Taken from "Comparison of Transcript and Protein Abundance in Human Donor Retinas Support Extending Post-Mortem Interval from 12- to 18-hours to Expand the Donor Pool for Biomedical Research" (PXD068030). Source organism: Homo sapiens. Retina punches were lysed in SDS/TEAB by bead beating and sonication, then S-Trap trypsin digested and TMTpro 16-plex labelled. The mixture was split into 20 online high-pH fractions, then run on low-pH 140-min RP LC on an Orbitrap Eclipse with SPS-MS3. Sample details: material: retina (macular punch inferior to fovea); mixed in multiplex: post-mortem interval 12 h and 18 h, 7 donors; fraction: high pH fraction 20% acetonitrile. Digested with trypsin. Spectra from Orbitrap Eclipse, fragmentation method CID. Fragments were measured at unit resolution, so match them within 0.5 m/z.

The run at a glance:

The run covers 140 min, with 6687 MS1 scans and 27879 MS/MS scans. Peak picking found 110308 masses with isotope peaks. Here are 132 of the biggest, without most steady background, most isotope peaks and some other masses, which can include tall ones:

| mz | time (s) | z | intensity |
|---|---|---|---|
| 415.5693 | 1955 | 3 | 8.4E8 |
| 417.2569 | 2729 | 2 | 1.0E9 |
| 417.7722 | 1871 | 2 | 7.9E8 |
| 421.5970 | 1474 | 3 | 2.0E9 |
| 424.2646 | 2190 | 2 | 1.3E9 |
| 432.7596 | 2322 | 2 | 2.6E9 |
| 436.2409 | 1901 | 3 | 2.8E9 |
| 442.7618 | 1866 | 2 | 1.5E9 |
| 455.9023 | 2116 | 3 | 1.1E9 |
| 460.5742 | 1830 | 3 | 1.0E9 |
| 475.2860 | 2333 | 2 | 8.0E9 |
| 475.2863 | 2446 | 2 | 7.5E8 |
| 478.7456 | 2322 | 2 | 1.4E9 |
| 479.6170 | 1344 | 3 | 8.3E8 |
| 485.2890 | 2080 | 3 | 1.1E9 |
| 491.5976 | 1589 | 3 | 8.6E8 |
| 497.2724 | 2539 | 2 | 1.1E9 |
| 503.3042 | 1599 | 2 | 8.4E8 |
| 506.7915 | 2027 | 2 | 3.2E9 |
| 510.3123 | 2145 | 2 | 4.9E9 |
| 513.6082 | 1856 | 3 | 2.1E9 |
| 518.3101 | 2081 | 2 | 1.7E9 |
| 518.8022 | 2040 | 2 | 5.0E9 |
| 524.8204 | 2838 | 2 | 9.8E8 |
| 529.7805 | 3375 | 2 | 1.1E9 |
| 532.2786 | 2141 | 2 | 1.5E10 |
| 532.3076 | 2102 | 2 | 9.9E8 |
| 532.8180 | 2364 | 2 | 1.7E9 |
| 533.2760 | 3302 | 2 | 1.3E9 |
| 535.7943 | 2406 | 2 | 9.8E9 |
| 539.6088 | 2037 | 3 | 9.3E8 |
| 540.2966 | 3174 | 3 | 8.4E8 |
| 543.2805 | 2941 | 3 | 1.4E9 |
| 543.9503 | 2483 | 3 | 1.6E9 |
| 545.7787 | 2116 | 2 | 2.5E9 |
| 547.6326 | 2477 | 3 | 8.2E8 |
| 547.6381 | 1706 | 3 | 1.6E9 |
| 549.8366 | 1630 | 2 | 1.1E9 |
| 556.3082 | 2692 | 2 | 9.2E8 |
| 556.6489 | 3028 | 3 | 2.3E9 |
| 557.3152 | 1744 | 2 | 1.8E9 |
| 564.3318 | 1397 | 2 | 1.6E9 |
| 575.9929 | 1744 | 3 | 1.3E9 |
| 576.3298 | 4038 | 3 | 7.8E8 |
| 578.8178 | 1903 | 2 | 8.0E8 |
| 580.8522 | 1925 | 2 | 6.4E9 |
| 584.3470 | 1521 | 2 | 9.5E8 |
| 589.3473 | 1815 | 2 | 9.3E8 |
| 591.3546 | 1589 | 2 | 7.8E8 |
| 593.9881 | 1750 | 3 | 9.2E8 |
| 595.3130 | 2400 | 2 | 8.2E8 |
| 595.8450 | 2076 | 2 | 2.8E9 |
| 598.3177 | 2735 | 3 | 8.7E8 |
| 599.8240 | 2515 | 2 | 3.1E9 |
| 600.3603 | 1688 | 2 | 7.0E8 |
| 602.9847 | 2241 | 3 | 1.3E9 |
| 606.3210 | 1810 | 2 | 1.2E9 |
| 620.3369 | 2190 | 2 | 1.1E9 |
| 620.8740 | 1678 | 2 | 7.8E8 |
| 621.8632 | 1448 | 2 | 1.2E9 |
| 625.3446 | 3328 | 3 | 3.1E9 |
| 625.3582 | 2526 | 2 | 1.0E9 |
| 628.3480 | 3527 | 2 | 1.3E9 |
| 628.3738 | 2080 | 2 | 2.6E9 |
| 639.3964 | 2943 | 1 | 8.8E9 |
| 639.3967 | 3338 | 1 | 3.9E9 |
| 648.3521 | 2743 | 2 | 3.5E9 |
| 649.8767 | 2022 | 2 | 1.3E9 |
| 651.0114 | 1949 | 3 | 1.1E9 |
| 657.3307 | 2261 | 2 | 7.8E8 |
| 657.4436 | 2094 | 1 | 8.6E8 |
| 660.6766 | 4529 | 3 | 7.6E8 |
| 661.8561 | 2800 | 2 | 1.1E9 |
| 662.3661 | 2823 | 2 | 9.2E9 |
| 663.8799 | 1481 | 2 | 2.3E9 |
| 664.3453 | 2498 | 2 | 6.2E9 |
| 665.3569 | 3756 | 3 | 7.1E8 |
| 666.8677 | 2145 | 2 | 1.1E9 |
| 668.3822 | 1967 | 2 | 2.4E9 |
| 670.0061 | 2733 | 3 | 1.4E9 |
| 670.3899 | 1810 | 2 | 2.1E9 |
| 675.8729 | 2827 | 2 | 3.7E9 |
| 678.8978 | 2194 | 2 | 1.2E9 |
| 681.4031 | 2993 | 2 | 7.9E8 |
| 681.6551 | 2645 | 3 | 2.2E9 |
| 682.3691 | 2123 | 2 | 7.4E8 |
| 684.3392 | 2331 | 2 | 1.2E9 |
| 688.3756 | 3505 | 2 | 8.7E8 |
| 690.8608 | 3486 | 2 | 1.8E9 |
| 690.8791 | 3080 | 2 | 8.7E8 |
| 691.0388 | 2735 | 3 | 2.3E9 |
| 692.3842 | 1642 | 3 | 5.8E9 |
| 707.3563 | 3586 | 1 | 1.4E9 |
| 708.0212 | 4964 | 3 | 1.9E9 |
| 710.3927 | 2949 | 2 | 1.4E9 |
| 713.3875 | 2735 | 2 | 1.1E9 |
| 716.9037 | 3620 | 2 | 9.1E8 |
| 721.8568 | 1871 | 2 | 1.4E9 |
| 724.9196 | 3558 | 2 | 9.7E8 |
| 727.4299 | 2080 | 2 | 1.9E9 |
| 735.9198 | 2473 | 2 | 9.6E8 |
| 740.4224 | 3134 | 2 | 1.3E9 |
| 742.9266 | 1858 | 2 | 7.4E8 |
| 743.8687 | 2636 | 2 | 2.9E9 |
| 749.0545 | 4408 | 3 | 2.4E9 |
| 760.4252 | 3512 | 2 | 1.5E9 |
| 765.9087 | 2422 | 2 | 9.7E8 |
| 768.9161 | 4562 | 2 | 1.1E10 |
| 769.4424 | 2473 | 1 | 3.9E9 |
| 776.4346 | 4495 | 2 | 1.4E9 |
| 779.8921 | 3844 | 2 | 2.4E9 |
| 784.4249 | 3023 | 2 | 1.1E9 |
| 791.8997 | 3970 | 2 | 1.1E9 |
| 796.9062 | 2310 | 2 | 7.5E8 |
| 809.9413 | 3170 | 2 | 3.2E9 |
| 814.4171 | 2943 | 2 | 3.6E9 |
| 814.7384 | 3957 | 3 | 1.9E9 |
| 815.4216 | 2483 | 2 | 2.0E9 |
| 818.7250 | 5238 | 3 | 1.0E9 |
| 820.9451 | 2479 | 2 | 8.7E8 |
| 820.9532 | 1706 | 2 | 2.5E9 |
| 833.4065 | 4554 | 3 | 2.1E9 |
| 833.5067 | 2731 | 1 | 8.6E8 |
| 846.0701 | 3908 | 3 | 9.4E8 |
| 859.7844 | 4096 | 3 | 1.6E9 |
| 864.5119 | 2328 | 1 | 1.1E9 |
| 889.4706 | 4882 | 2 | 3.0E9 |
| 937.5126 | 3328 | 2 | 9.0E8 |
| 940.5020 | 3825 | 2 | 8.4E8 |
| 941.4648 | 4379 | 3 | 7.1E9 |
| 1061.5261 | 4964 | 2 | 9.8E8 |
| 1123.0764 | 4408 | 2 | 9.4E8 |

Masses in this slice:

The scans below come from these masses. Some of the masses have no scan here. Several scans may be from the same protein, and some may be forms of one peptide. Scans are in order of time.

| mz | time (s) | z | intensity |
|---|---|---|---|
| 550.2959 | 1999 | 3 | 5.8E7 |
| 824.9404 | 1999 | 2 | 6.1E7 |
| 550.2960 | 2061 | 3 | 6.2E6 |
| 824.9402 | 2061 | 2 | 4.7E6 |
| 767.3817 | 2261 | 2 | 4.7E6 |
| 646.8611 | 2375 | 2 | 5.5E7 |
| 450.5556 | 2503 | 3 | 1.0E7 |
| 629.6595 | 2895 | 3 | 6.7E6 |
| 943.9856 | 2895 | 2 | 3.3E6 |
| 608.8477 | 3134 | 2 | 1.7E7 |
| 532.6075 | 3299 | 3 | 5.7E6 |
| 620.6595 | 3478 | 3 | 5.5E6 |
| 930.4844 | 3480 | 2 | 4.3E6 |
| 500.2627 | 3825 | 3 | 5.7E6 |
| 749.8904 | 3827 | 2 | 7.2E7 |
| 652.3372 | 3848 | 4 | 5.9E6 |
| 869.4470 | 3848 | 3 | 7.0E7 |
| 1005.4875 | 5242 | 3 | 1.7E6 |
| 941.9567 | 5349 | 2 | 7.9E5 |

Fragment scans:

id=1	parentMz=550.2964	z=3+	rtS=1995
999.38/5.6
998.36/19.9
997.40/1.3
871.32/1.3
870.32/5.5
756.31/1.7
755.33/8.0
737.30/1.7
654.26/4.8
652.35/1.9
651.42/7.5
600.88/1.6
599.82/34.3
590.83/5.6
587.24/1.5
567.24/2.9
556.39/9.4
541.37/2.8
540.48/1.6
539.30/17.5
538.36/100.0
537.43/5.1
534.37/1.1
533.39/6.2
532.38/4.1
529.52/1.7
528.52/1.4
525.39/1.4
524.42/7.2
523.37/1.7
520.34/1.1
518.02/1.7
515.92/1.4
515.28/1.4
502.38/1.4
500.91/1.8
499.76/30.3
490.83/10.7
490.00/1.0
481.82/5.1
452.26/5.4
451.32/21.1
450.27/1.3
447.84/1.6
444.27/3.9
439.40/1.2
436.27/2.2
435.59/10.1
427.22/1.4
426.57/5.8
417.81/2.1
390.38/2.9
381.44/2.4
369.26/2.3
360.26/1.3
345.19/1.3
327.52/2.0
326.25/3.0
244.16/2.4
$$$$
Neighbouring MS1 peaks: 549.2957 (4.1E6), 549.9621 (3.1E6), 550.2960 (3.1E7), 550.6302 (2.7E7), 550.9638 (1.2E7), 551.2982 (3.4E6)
Matched peaks: 538.36 y2; 499.76 b6^2; 451.32 y1; 998.36 b6; 490.83 b6-H2O^2; 435.59 b5^2; 556.39 b7^2; 755.33 b4; 651.42 y3; 999.38 b6 iso1; 870.32 b5; 452.26 b1; 654.26 b3; 326.25 y3^2; 390.38 y4^2; 567.24 b2; 369.26 b4-H2O^2; 652.35 y3 iso1; 756.31 b4 iso1; 871.32 b5 iso1
Possible identities:
- (tmtpro)-M(ox)DSTDQISK(tmtpro) - 0.99

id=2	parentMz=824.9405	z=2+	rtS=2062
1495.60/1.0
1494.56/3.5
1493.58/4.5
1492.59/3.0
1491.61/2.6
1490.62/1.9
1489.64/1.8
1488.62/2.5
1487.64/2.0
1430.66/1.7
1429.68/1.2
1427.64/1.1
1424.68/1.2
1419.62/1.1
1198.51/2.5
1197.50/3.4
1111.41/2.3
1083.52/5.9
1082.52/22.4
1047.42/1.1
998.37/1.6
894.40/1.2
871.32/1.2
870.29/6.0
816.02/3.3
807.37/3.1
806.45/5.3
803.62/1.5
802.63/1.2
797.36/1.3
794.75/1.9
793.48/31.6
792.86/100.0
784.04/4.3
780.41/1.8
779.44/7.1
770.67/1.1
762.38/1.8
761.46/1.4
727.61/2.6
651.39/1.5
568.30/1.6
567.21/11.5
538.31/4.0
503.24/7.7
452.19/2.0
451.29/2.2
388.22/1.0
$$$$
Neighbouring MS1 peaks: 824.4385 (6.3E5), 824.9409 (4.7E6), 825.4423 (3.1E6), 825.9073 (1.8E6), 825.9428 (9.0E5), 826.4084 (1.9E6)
Same neutral mass as scan 1, in a different charge state. Recurring here: scan 1's b2, b5, b6, y1, y2 and y3.
Matched peaks: 1082.52 y7; 567.21 b2; 779.44 y4; 870.29 b5; 538.31 y2; 1197.50 y8; 816.02 parent-H2O^2; 1198.51 b8; 1111.41 b7; 451.29 y1; 780.41 y4 iso1; 568.30 b2 iso1; 998.37 b6; 651.39 y3; 871.32 b5 iso1
Possible identities:
- (tmtpro)-M(ox)DSTDQISK(tmtpro) - 0.99

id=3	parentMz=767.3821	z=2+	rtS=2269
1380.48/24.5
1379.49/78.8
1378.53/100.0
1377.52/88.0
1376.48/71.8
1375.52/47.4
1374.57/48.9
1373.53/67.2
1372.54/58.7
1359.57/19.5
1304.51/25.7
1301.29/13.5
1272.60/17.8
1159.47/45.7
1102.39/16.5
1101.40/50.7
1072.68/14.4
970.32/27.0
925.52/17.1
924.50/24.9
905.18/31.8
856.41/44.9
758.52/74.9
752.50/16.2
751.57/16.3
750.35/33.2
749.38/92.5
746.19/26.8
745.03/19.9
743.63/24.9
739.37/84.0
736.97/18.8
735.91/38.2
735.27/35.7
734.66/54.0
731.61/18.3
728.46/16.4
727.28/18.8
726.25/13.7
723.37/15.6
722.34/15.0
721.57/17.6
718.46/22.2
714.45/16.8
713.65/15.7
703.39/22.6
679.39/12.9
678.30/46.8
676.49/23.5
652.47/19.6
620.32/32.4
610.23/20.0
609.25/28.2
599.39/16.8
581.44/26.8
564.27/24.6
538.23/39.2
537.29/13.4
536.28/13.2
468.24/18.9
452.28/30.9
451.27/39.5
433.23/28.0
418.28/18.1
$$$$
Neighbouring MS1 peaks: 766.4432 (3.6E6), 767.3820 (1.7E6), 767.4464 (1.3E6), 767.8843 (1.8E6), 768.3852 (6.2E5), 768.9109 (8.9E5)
Matched peaks: 758.52 parent-H2O^2; 1101.40 y9; 678.30 y6; 1159.47 b7; 856.41 b4; 433.23 b1; 970.32 y8; 564.27 b2; 1359.57 b9; 727.28 b3; 1272.60 b8; 1102.39 y9 iso1; 536.28 a2; 679.39 y6 iso1
Possible identities:
- (tmtpro)-QMYESSELSR - 0.99

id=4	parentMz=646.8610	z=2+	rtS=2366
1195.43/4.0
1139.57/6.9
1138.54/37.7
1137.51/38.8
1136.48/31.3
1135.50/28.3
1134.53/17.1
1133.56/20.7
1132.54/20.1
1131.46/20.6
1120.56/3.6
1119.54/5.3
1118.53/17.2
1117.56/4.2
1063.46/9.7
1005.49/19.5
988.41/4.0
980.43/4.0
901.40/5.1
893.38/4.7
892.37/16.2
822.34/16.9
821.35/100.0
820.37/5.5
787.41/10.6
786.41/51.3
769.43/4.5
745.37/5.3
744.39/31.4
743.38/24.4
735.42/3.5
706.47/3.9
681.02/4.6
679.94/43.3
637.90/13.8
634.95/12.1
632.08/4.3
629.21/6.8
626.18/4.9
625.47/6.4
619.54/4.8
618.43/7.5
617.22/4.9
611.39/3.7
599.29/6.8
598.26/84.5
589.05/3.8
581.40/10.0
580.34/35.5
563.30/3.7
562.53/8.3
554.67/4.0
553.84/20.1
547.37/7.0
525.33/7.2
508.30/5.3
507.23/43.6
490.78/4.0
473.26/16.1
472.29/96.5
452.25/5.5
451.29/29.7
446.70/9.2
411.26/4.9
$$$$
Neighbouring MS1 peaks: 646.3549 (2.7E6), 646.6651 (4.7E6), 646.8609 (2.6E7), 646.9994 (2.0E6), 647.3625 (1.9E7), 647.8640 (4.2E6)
Matched peaks: 821.35 b5; 472.29 y4; 786.41 y7; 507.23 b2; 451.29 y8^2; 1005.49 b7; 1118.53 b8; 822.34 b5 iso1; 892.37 b6; 473.26 y4 iso1; 637.90 parent-H2O^2; 787.41 y7 iso1; 1119.54 b8 iso1; 508.30 b2 iso1; 901.40 y8; 617.22 b3-H2O; 893.38 b6 iso1; 769.43 y7-NH3; 988.41 b7-NH3; 706.47 b4
Possible identities:
- (tmtpro)-SDQADAILR - 0.99

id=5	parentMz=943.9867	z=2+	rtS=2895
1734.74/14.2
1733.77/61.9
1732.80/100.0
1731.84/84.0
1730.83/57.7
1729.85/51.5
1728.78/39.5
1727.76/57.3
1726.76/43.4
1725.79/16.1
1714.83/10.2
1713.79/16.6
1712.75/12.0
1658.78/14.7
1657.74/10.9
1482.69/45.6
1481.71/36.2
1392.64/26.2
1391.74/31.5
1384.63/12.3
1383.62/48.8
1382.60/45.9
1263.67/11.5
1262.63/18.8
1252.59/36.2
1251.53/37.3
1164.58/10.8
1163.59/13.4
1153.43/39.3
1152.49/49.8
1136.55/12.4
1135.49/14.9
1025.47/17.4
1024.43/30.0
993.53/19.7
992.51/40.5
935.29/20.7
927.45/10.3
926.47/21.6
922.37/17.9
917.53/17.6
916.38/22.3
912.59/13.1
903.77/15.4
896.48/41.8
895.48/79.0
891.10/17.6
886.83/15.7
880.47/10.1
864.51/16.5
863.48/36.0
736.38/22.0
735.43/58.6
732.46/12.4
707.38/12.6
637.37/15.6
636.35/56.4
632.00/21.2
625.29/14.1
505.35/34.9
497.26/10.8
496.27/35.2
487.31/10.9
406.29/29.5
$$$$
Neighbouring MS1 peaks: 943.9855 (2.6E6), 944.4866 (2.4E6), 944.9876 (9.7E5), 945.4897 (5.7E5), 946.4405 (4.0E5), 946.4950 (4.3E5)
Matched peaks: 895.48 y8; 735.43 b4; 636.35 b3; 1152.49 y10; 1383.62 y12 iso1; 1382.60 y12; 896.48 y8 iso1; 992.51 b6; 1153.43 y10 iso1; 1251.53 y11; 1481.71 y13; 1252.59 y11 iso1; 863.48 b5; 496.27 y4; 505.35 b2; 1391.74 b10; 1024.43 y9; 406.29 b1; 1392.64 b10 iso1; 736.38 b4 iso1; 935.29 parent-H2O^2; 993.53 b6 iso1; 1262.63 b9; 1025.47 y9 iso1; 864.51 b5 iso1; 637.37 b3 iso1; 1135.49 y10-NH3; 625.29 y5; 1163.59 b8; 707.38 a4 or y6-NH3; 732.46 y13-H2O^2; 1136.55 y10-NH3 iso1; 1712.75 b13; 1263.67 b9 iso1; 487.31 b2-H2O; 497.26 y4 iso1; 1164.58 b8 iso1
Possible identities:
- (tmtpro)-TVMVQEGNVESAYR - 0.99

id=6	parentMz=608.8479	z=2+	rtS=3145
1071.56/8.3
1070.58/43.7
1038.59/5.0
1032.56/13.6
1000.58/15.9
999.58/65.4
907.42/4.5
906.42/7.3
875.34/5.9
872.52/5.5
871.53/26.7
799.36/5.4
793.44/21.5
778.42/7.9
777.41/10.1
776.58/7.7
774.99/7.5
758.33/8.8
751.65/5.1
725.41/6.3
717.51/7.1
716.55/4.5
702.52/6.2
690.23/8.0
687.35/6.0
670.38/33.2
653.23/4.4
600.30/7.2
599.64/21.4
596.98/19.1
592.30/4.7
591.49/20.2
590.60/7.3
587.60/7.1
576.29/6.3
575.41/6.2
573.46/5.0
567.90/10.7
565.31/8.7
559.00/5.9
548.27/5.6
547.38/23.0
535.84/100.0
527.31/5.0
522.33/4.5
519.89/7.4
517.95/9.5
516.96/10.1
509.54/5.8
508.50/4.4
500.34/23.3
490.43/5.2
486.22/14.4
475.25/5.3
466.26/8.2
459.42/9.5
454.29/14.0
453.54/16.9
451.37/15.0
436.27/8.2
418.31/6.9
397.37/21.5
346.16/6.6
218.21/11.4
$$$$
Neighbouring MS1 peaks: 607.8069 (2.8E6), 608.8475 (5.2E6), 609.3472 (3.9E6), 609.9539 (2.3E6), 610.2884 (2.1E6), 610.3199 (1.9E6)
Matched peaks: 999.58 b6; 1070.58 b7; 670.38 y6; 871.53 b5; 547.38 b2; 1000.58 b6 iso1; 218.21 y2; 459.42 y4; 758.33 b4; 1071.56 b7 iso1; 418.31 b1; 346.16 y3; 548.27 b2 iso1; 872.52 b5 iso1; 799.36 y7; 573.46 y5
Possible identities:
- (tmtpro)-LEPNLQAQ - 0.99

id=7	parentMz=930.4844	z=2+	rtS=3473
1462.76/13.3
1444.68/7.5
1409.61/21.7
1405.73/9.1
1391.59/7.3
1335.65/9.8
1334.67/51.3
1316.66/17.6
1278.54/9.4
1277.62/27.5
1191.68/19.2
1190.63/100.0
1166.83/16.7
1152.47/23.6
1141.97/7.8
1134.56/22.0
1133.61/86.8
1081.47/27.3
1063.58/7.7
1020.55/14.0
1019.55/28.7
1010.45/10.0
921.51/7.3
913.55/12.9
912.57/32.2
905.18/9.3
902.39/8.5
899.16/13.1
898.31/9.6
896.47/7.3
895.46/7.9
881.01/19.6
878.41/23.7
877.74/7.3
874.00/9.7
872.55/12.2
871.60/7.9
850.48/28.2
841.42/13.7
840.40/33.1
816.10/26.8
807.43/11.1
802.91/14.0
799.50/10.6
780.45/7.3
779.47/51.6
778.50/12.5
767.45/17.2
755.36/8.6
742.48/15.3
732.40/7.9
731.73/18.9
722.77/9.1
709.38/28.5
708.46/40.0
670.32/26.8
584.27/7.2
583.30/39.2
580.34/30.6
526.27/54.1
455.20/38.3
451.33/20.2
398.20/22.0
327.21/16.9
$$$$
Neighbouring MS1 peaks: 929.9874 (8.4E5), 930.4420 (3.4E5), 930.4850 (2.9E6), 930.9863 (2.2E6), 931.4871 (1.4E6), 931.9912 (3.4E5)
Matched peaks: 1190.63 y8; 1133.61 y7; 526.27 b7; 779.47 y4; 1334.67 y10; 708.46 y3; 583.30 b8; 455.20 b6; 580.34 y2; 1019.55 y6-NH3; 850.48 y5; 1277.62 y9; 1081.47 b13; 670.32 b9; 1152.47 b14; 398.20 b5; 1409.61 b16; 451.33 y1; 1191.68 y8 iso1; 1316.66 y10-H2O; 767.45 y13^2; 327.21 b4; 1020.55 y6-NH3 iso1; 802.91 y14^2; 1462.76 y12; 1010.45 b12; 1335.65 y10 iso1; 874.00 y16^2; 1278.54 y9 iso1; 1405.73 y11; 1063.58 b13-H2O; 1444.68 y12-H2O; 780.45 y4 iso1; 1391.59 b16-H2O; 921.51 parent-H2O^2; 584.27 b8 iso1
Possible identities:
- (ac)-AAAAAGAGSGPWAAQEK(tmtpro) - 0.99

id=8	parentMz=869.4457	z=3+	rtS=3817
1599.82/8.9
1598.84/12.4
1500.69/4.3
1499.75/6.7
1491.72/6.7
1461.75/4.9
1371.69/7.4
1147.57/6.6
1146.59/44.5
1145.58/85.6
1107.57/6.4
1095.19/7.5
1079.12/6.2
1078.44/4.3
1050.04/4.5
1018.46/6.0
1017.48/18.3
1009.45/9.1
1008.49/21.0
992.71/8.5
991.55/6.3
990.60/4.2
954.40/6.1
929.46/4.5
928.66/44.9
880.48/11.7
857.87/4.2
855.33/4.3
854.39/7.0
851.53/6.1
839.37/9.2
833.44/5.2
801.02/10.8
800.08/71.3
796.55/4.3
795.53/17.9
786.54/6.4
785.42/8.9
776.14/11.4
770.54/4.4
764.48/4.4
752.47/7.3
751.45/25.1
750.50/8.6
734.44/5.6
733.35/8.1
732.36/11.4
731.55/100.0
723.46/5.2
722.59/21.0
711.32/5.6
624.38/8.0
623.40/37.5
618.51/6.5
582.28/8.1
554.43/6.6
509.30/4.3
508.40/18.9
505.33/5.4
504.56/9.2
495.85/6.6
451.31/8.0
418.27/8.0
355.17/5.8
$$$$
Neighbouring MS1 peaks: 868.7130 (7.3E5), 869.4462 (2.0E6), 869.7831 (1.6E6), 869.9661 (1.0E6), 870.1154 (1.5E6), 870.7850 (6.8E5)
Matched peaks: 731.55 y10^2; 1145.58 b7; 800.08 b11^2; 928.66 b13^2; 1146.59 b7 iso1; 623.40 y3; 751.45 y4; 722.59 y10-H2O^2; 1008.49 y6; 508.40 y2; 1017.48 b6; 795.53 y11^2; 1598.84 b11; 880.48 y5; 1009.45 y6 iso1; 1599.82 b11 iso1; 750.50 b10^2; 992.71 b14^2; 624.38 y3 iso1; 451.31 y1; 418.27 b1; 1095.19 y16^2; 1371.69 b9; 752.47 y4 iso1; 854.39 b5; 1499.75 b10; 554.43 y7^2; 618.51 y8^2; 1107.57 y7; 991.55 y6-NH3; 1018.46 b6 iso1; 1461.75 y10; 1050.04 b15^2; 1078.44 b16^2; 509.30 y2 iso1; 855.33 b5 iso1; 1500.69 b10 iso1; 990.60 y6-H2O
Possible identities:
- (tmtpro)-IGTDYYQPEQVQEQN(deam)GK(tmtpro) - 0.99

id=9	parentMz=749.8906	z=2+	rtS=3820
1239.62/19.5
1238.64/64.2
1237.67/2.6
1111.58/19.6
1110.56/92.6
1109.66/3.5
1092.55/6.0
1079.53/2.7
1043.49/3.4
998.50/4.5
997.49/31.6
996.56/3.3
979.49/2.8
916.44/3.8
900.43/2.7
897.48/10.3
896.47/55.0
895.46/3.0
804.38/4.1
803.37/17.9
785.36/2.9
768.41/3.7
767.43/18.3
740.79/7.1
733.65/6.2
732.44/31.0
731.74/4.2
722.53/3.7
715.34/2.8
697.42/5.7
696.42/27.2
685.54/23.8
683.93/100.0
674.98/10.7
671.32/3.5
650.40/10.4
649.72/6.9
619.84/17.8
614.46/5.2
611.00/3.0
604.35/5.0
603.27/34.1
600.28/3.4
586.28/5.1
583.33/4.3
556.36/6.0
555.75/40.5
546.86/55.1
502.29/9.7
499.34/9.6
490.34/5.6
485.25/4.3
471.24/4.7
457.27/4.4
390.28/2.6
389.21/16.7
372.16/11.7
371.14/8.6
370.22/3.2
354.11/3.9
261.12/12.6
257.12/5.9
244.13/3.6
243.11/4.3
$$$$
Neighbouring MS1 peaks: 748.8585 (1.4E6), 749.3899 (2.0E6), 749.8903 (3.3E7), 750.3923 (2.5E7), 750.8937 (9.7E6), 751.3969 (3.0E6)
Matched peaks: 1110.56 b7; 1238.64 b8; 896.47 b5; 603.27 y5; 997.49 b6; 732.44 y6; 696.42 b3; 1111.58 b7 iso1; 1239.62 b8 iso1; 767.43 b4; 803.37 y7; 389.21 y3; 261.12 y2; 372.16 y3-NH3; 897.48 b5 iso1; 502.29 y4; 371.14 y3-H2O; 1092.55 b7-H2O; 697.42 b3 iso1; 586.28 y5-NH3; 604.35 y5 iso1; 998.50 b6 iso1; 485.25 y4-NH3; 583.33 b2; 243.11 y2-H2O; 804.38 y7 iso1; 916.44 y8; 768.41 b4 iso1; 785.36 y7-H2O; 979.49 b6-H2O; 715.34 y6-NH3; 1079.53 y9; 390.28 y3 iso1
Possible identities:
- (tmtpro)-DYIAETLQQN - 0.99

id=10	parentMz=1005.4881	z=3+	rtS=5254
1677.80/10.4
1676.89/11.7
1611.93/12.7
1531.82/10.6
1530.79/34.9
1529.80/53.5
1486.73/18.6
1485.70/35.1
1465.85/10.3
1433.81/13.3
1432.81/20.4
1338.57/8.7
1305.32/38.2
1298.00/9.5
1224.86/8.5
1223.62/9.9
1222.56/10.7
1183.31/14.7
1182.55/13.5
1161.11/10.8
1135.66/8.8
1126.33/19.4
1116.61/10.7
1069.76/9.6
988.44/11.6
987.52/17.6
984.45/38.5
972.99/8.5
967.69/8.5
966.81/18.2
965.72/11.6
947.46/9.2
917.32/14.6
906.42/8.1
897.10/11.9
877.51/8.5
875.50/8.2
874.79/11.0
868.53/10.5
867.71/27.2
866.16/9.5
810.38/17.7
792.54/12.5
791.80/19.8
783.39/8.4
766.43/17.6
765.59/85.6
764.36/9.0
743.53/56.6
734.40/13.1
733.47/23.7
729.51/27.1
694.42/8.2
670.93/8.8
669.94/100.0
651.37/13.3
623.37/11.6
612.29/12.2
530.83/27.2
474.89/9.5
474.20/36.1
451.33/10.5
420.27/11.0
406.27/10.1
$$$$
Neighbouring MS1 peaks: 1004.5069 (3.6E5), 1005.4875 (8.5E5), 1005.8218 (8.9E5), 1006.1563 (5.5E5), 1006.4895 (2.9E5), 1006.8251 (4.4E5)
Matched peaks: 669.94 b8^2; 765.59 y13^2; 743.53 b9^2; 1529.80 y13; 474.20 b5^2; 1485.70 b9; 1530.79 y13 iso1; 530.83 b6^2; 1432.81 y12; 791.80 b10^2; 1126.33 b16^2; 1486.73 b9 iso1; 810.38 b4; 1182.55 b17^2; 1433.81 y12 iso1; 651.37 y5; 612.29 b7^2 or y10^2; 1676.89 y14; 420.27 b1; 1222.56 y10; 1677.80 y14 iso1; 1069.76 b15^2; 1298.00 y21^2; 947.46 b5; 764.36 y6; 1135.66 y9; 1338.57 b8; 877.51 y7
Possible identities:
- (tmtpro)-N(deam)TC(cam)EHIYDFPPLSEELISEM(ox)IR - 0.98

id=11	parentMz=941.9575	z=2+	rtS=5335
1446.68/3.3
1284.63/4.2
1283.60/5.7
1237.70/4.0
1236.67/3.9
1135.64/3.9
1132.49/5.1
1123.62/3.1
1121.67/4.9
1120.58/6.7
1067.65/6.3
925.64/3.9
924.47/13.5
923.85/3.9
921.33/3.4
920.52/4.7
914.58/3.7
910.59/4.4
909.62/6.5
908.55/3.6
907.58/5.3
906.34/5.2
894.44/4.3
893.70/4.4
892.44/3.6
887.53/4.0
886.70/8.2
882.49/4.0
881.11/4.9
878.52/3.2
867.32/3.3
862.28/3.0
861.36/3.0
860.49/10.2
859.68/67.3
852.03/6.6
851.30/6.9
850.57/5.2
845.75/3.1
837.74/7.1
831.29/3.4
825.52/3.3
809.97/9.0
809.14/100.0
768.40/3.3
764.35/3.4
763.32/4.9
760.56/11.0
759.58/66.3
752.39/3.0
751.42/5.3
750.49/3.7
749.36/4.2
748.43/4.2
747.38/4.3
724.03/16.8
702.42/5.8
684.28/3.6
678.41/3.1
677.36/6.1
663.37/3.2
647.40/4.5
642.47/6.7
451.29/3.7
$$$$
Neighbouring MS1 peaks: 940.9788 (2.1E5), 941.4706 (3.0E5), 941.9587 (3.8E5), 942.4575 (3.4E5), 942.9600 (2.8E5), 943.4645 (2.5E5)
Matched peaks: 1120.58 b8; 1283.60 b9; 906.34 b6; 763.32 y6; 1121.67 b8 iso1; 1284.63 b9 iso1; 1446.68 b10; 878.52 a6; 663.37 b3
Possible identities:
- (tmtpro)-ENDSGVDVYYAVTF - 0.90

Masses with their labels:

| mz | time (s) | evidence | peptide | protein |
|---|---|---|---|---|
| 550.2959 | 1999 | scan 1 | (tmtpro)-M(ox)DSTDQISK(tmtpro) | IMPG2 |
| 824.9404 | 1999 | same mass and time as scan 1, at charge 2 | (tmtpro)-M(ox)DSTDQISK(tmtpro) | IMPG2 |
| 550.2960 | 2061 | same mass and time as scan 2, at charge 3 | (tmtpro)-M(ox)DSTDQISK(tmtpro) | IMPG2 |
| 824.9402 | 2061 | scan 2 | (tmtpro)-M(ox)DSTDQISK(tmtpro) | IMPG2 |
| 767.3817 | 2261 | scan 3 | (tmtpro)-QMYESSELSR | IMPG2 |
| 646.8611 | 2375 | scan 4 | (tmtpro)-SDQADAILR | IMPG2 |
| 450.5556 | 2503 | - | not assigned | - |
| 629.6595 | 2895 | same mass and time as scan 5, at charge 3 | (tmtpro)-TVMVQEGNVESAYR | MRPS21 |
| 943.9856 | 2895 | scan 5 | (tmtpro)-TVMVQEGNVESAYR | MRPS21 |
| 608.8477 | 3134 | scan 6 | (tmtpro)-LEPNLQAQ | AP2A2 |
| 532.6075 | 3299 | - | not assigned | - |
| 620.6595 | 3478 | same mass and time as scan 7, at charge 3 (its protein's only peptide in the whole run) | (ac)-AAAAAGAGSGPWAAQEK(tmtpro) | CCZ1 (rests on one peptide) |
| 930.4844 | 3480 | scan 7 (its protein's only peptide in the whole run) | (ac)-AAAAAGAGSGPWAAQEK(tmtpro) | CCZ1 (rests on one peptide) |
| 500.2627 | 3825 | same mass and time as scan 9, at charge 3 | (tmtpro)-DYIAETLQQN | IMPG2 |
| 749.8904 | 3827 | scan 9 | (tmtpro)-DYIAETLQQN | IMPG2 |
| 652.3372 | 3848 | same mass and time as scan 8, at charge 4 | (tmtpro)-IGTDYYQPEQVQEQN(deam)GK(tmtpro) | IMPG2 |
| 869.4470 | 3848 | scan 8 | (tmtpro)-IGTDYYQPEQVQEQN(deam)GK(tmtpro) | IMPG2 |
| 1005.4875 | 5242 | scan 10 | (tmtpro)-N(deam)TC(cam)EHIYDFPPLSEELISEM(ox)IR | UNC119 |
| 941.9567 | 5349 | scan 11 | (tmtpro)-ENDSGVDVYYAVTF | IMPG2 |

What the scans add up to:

- Scans 1, 2, 3, 4, 8, 9 and 11: 6 peptides of Interphotoreceptor matrix proteoglycan 2 (IMPG2, Q9BZV3). These scans cover residues 300-313, 356-365, 655-663, 736-744, 845-861 and 1201-1210 of its 1241 residues.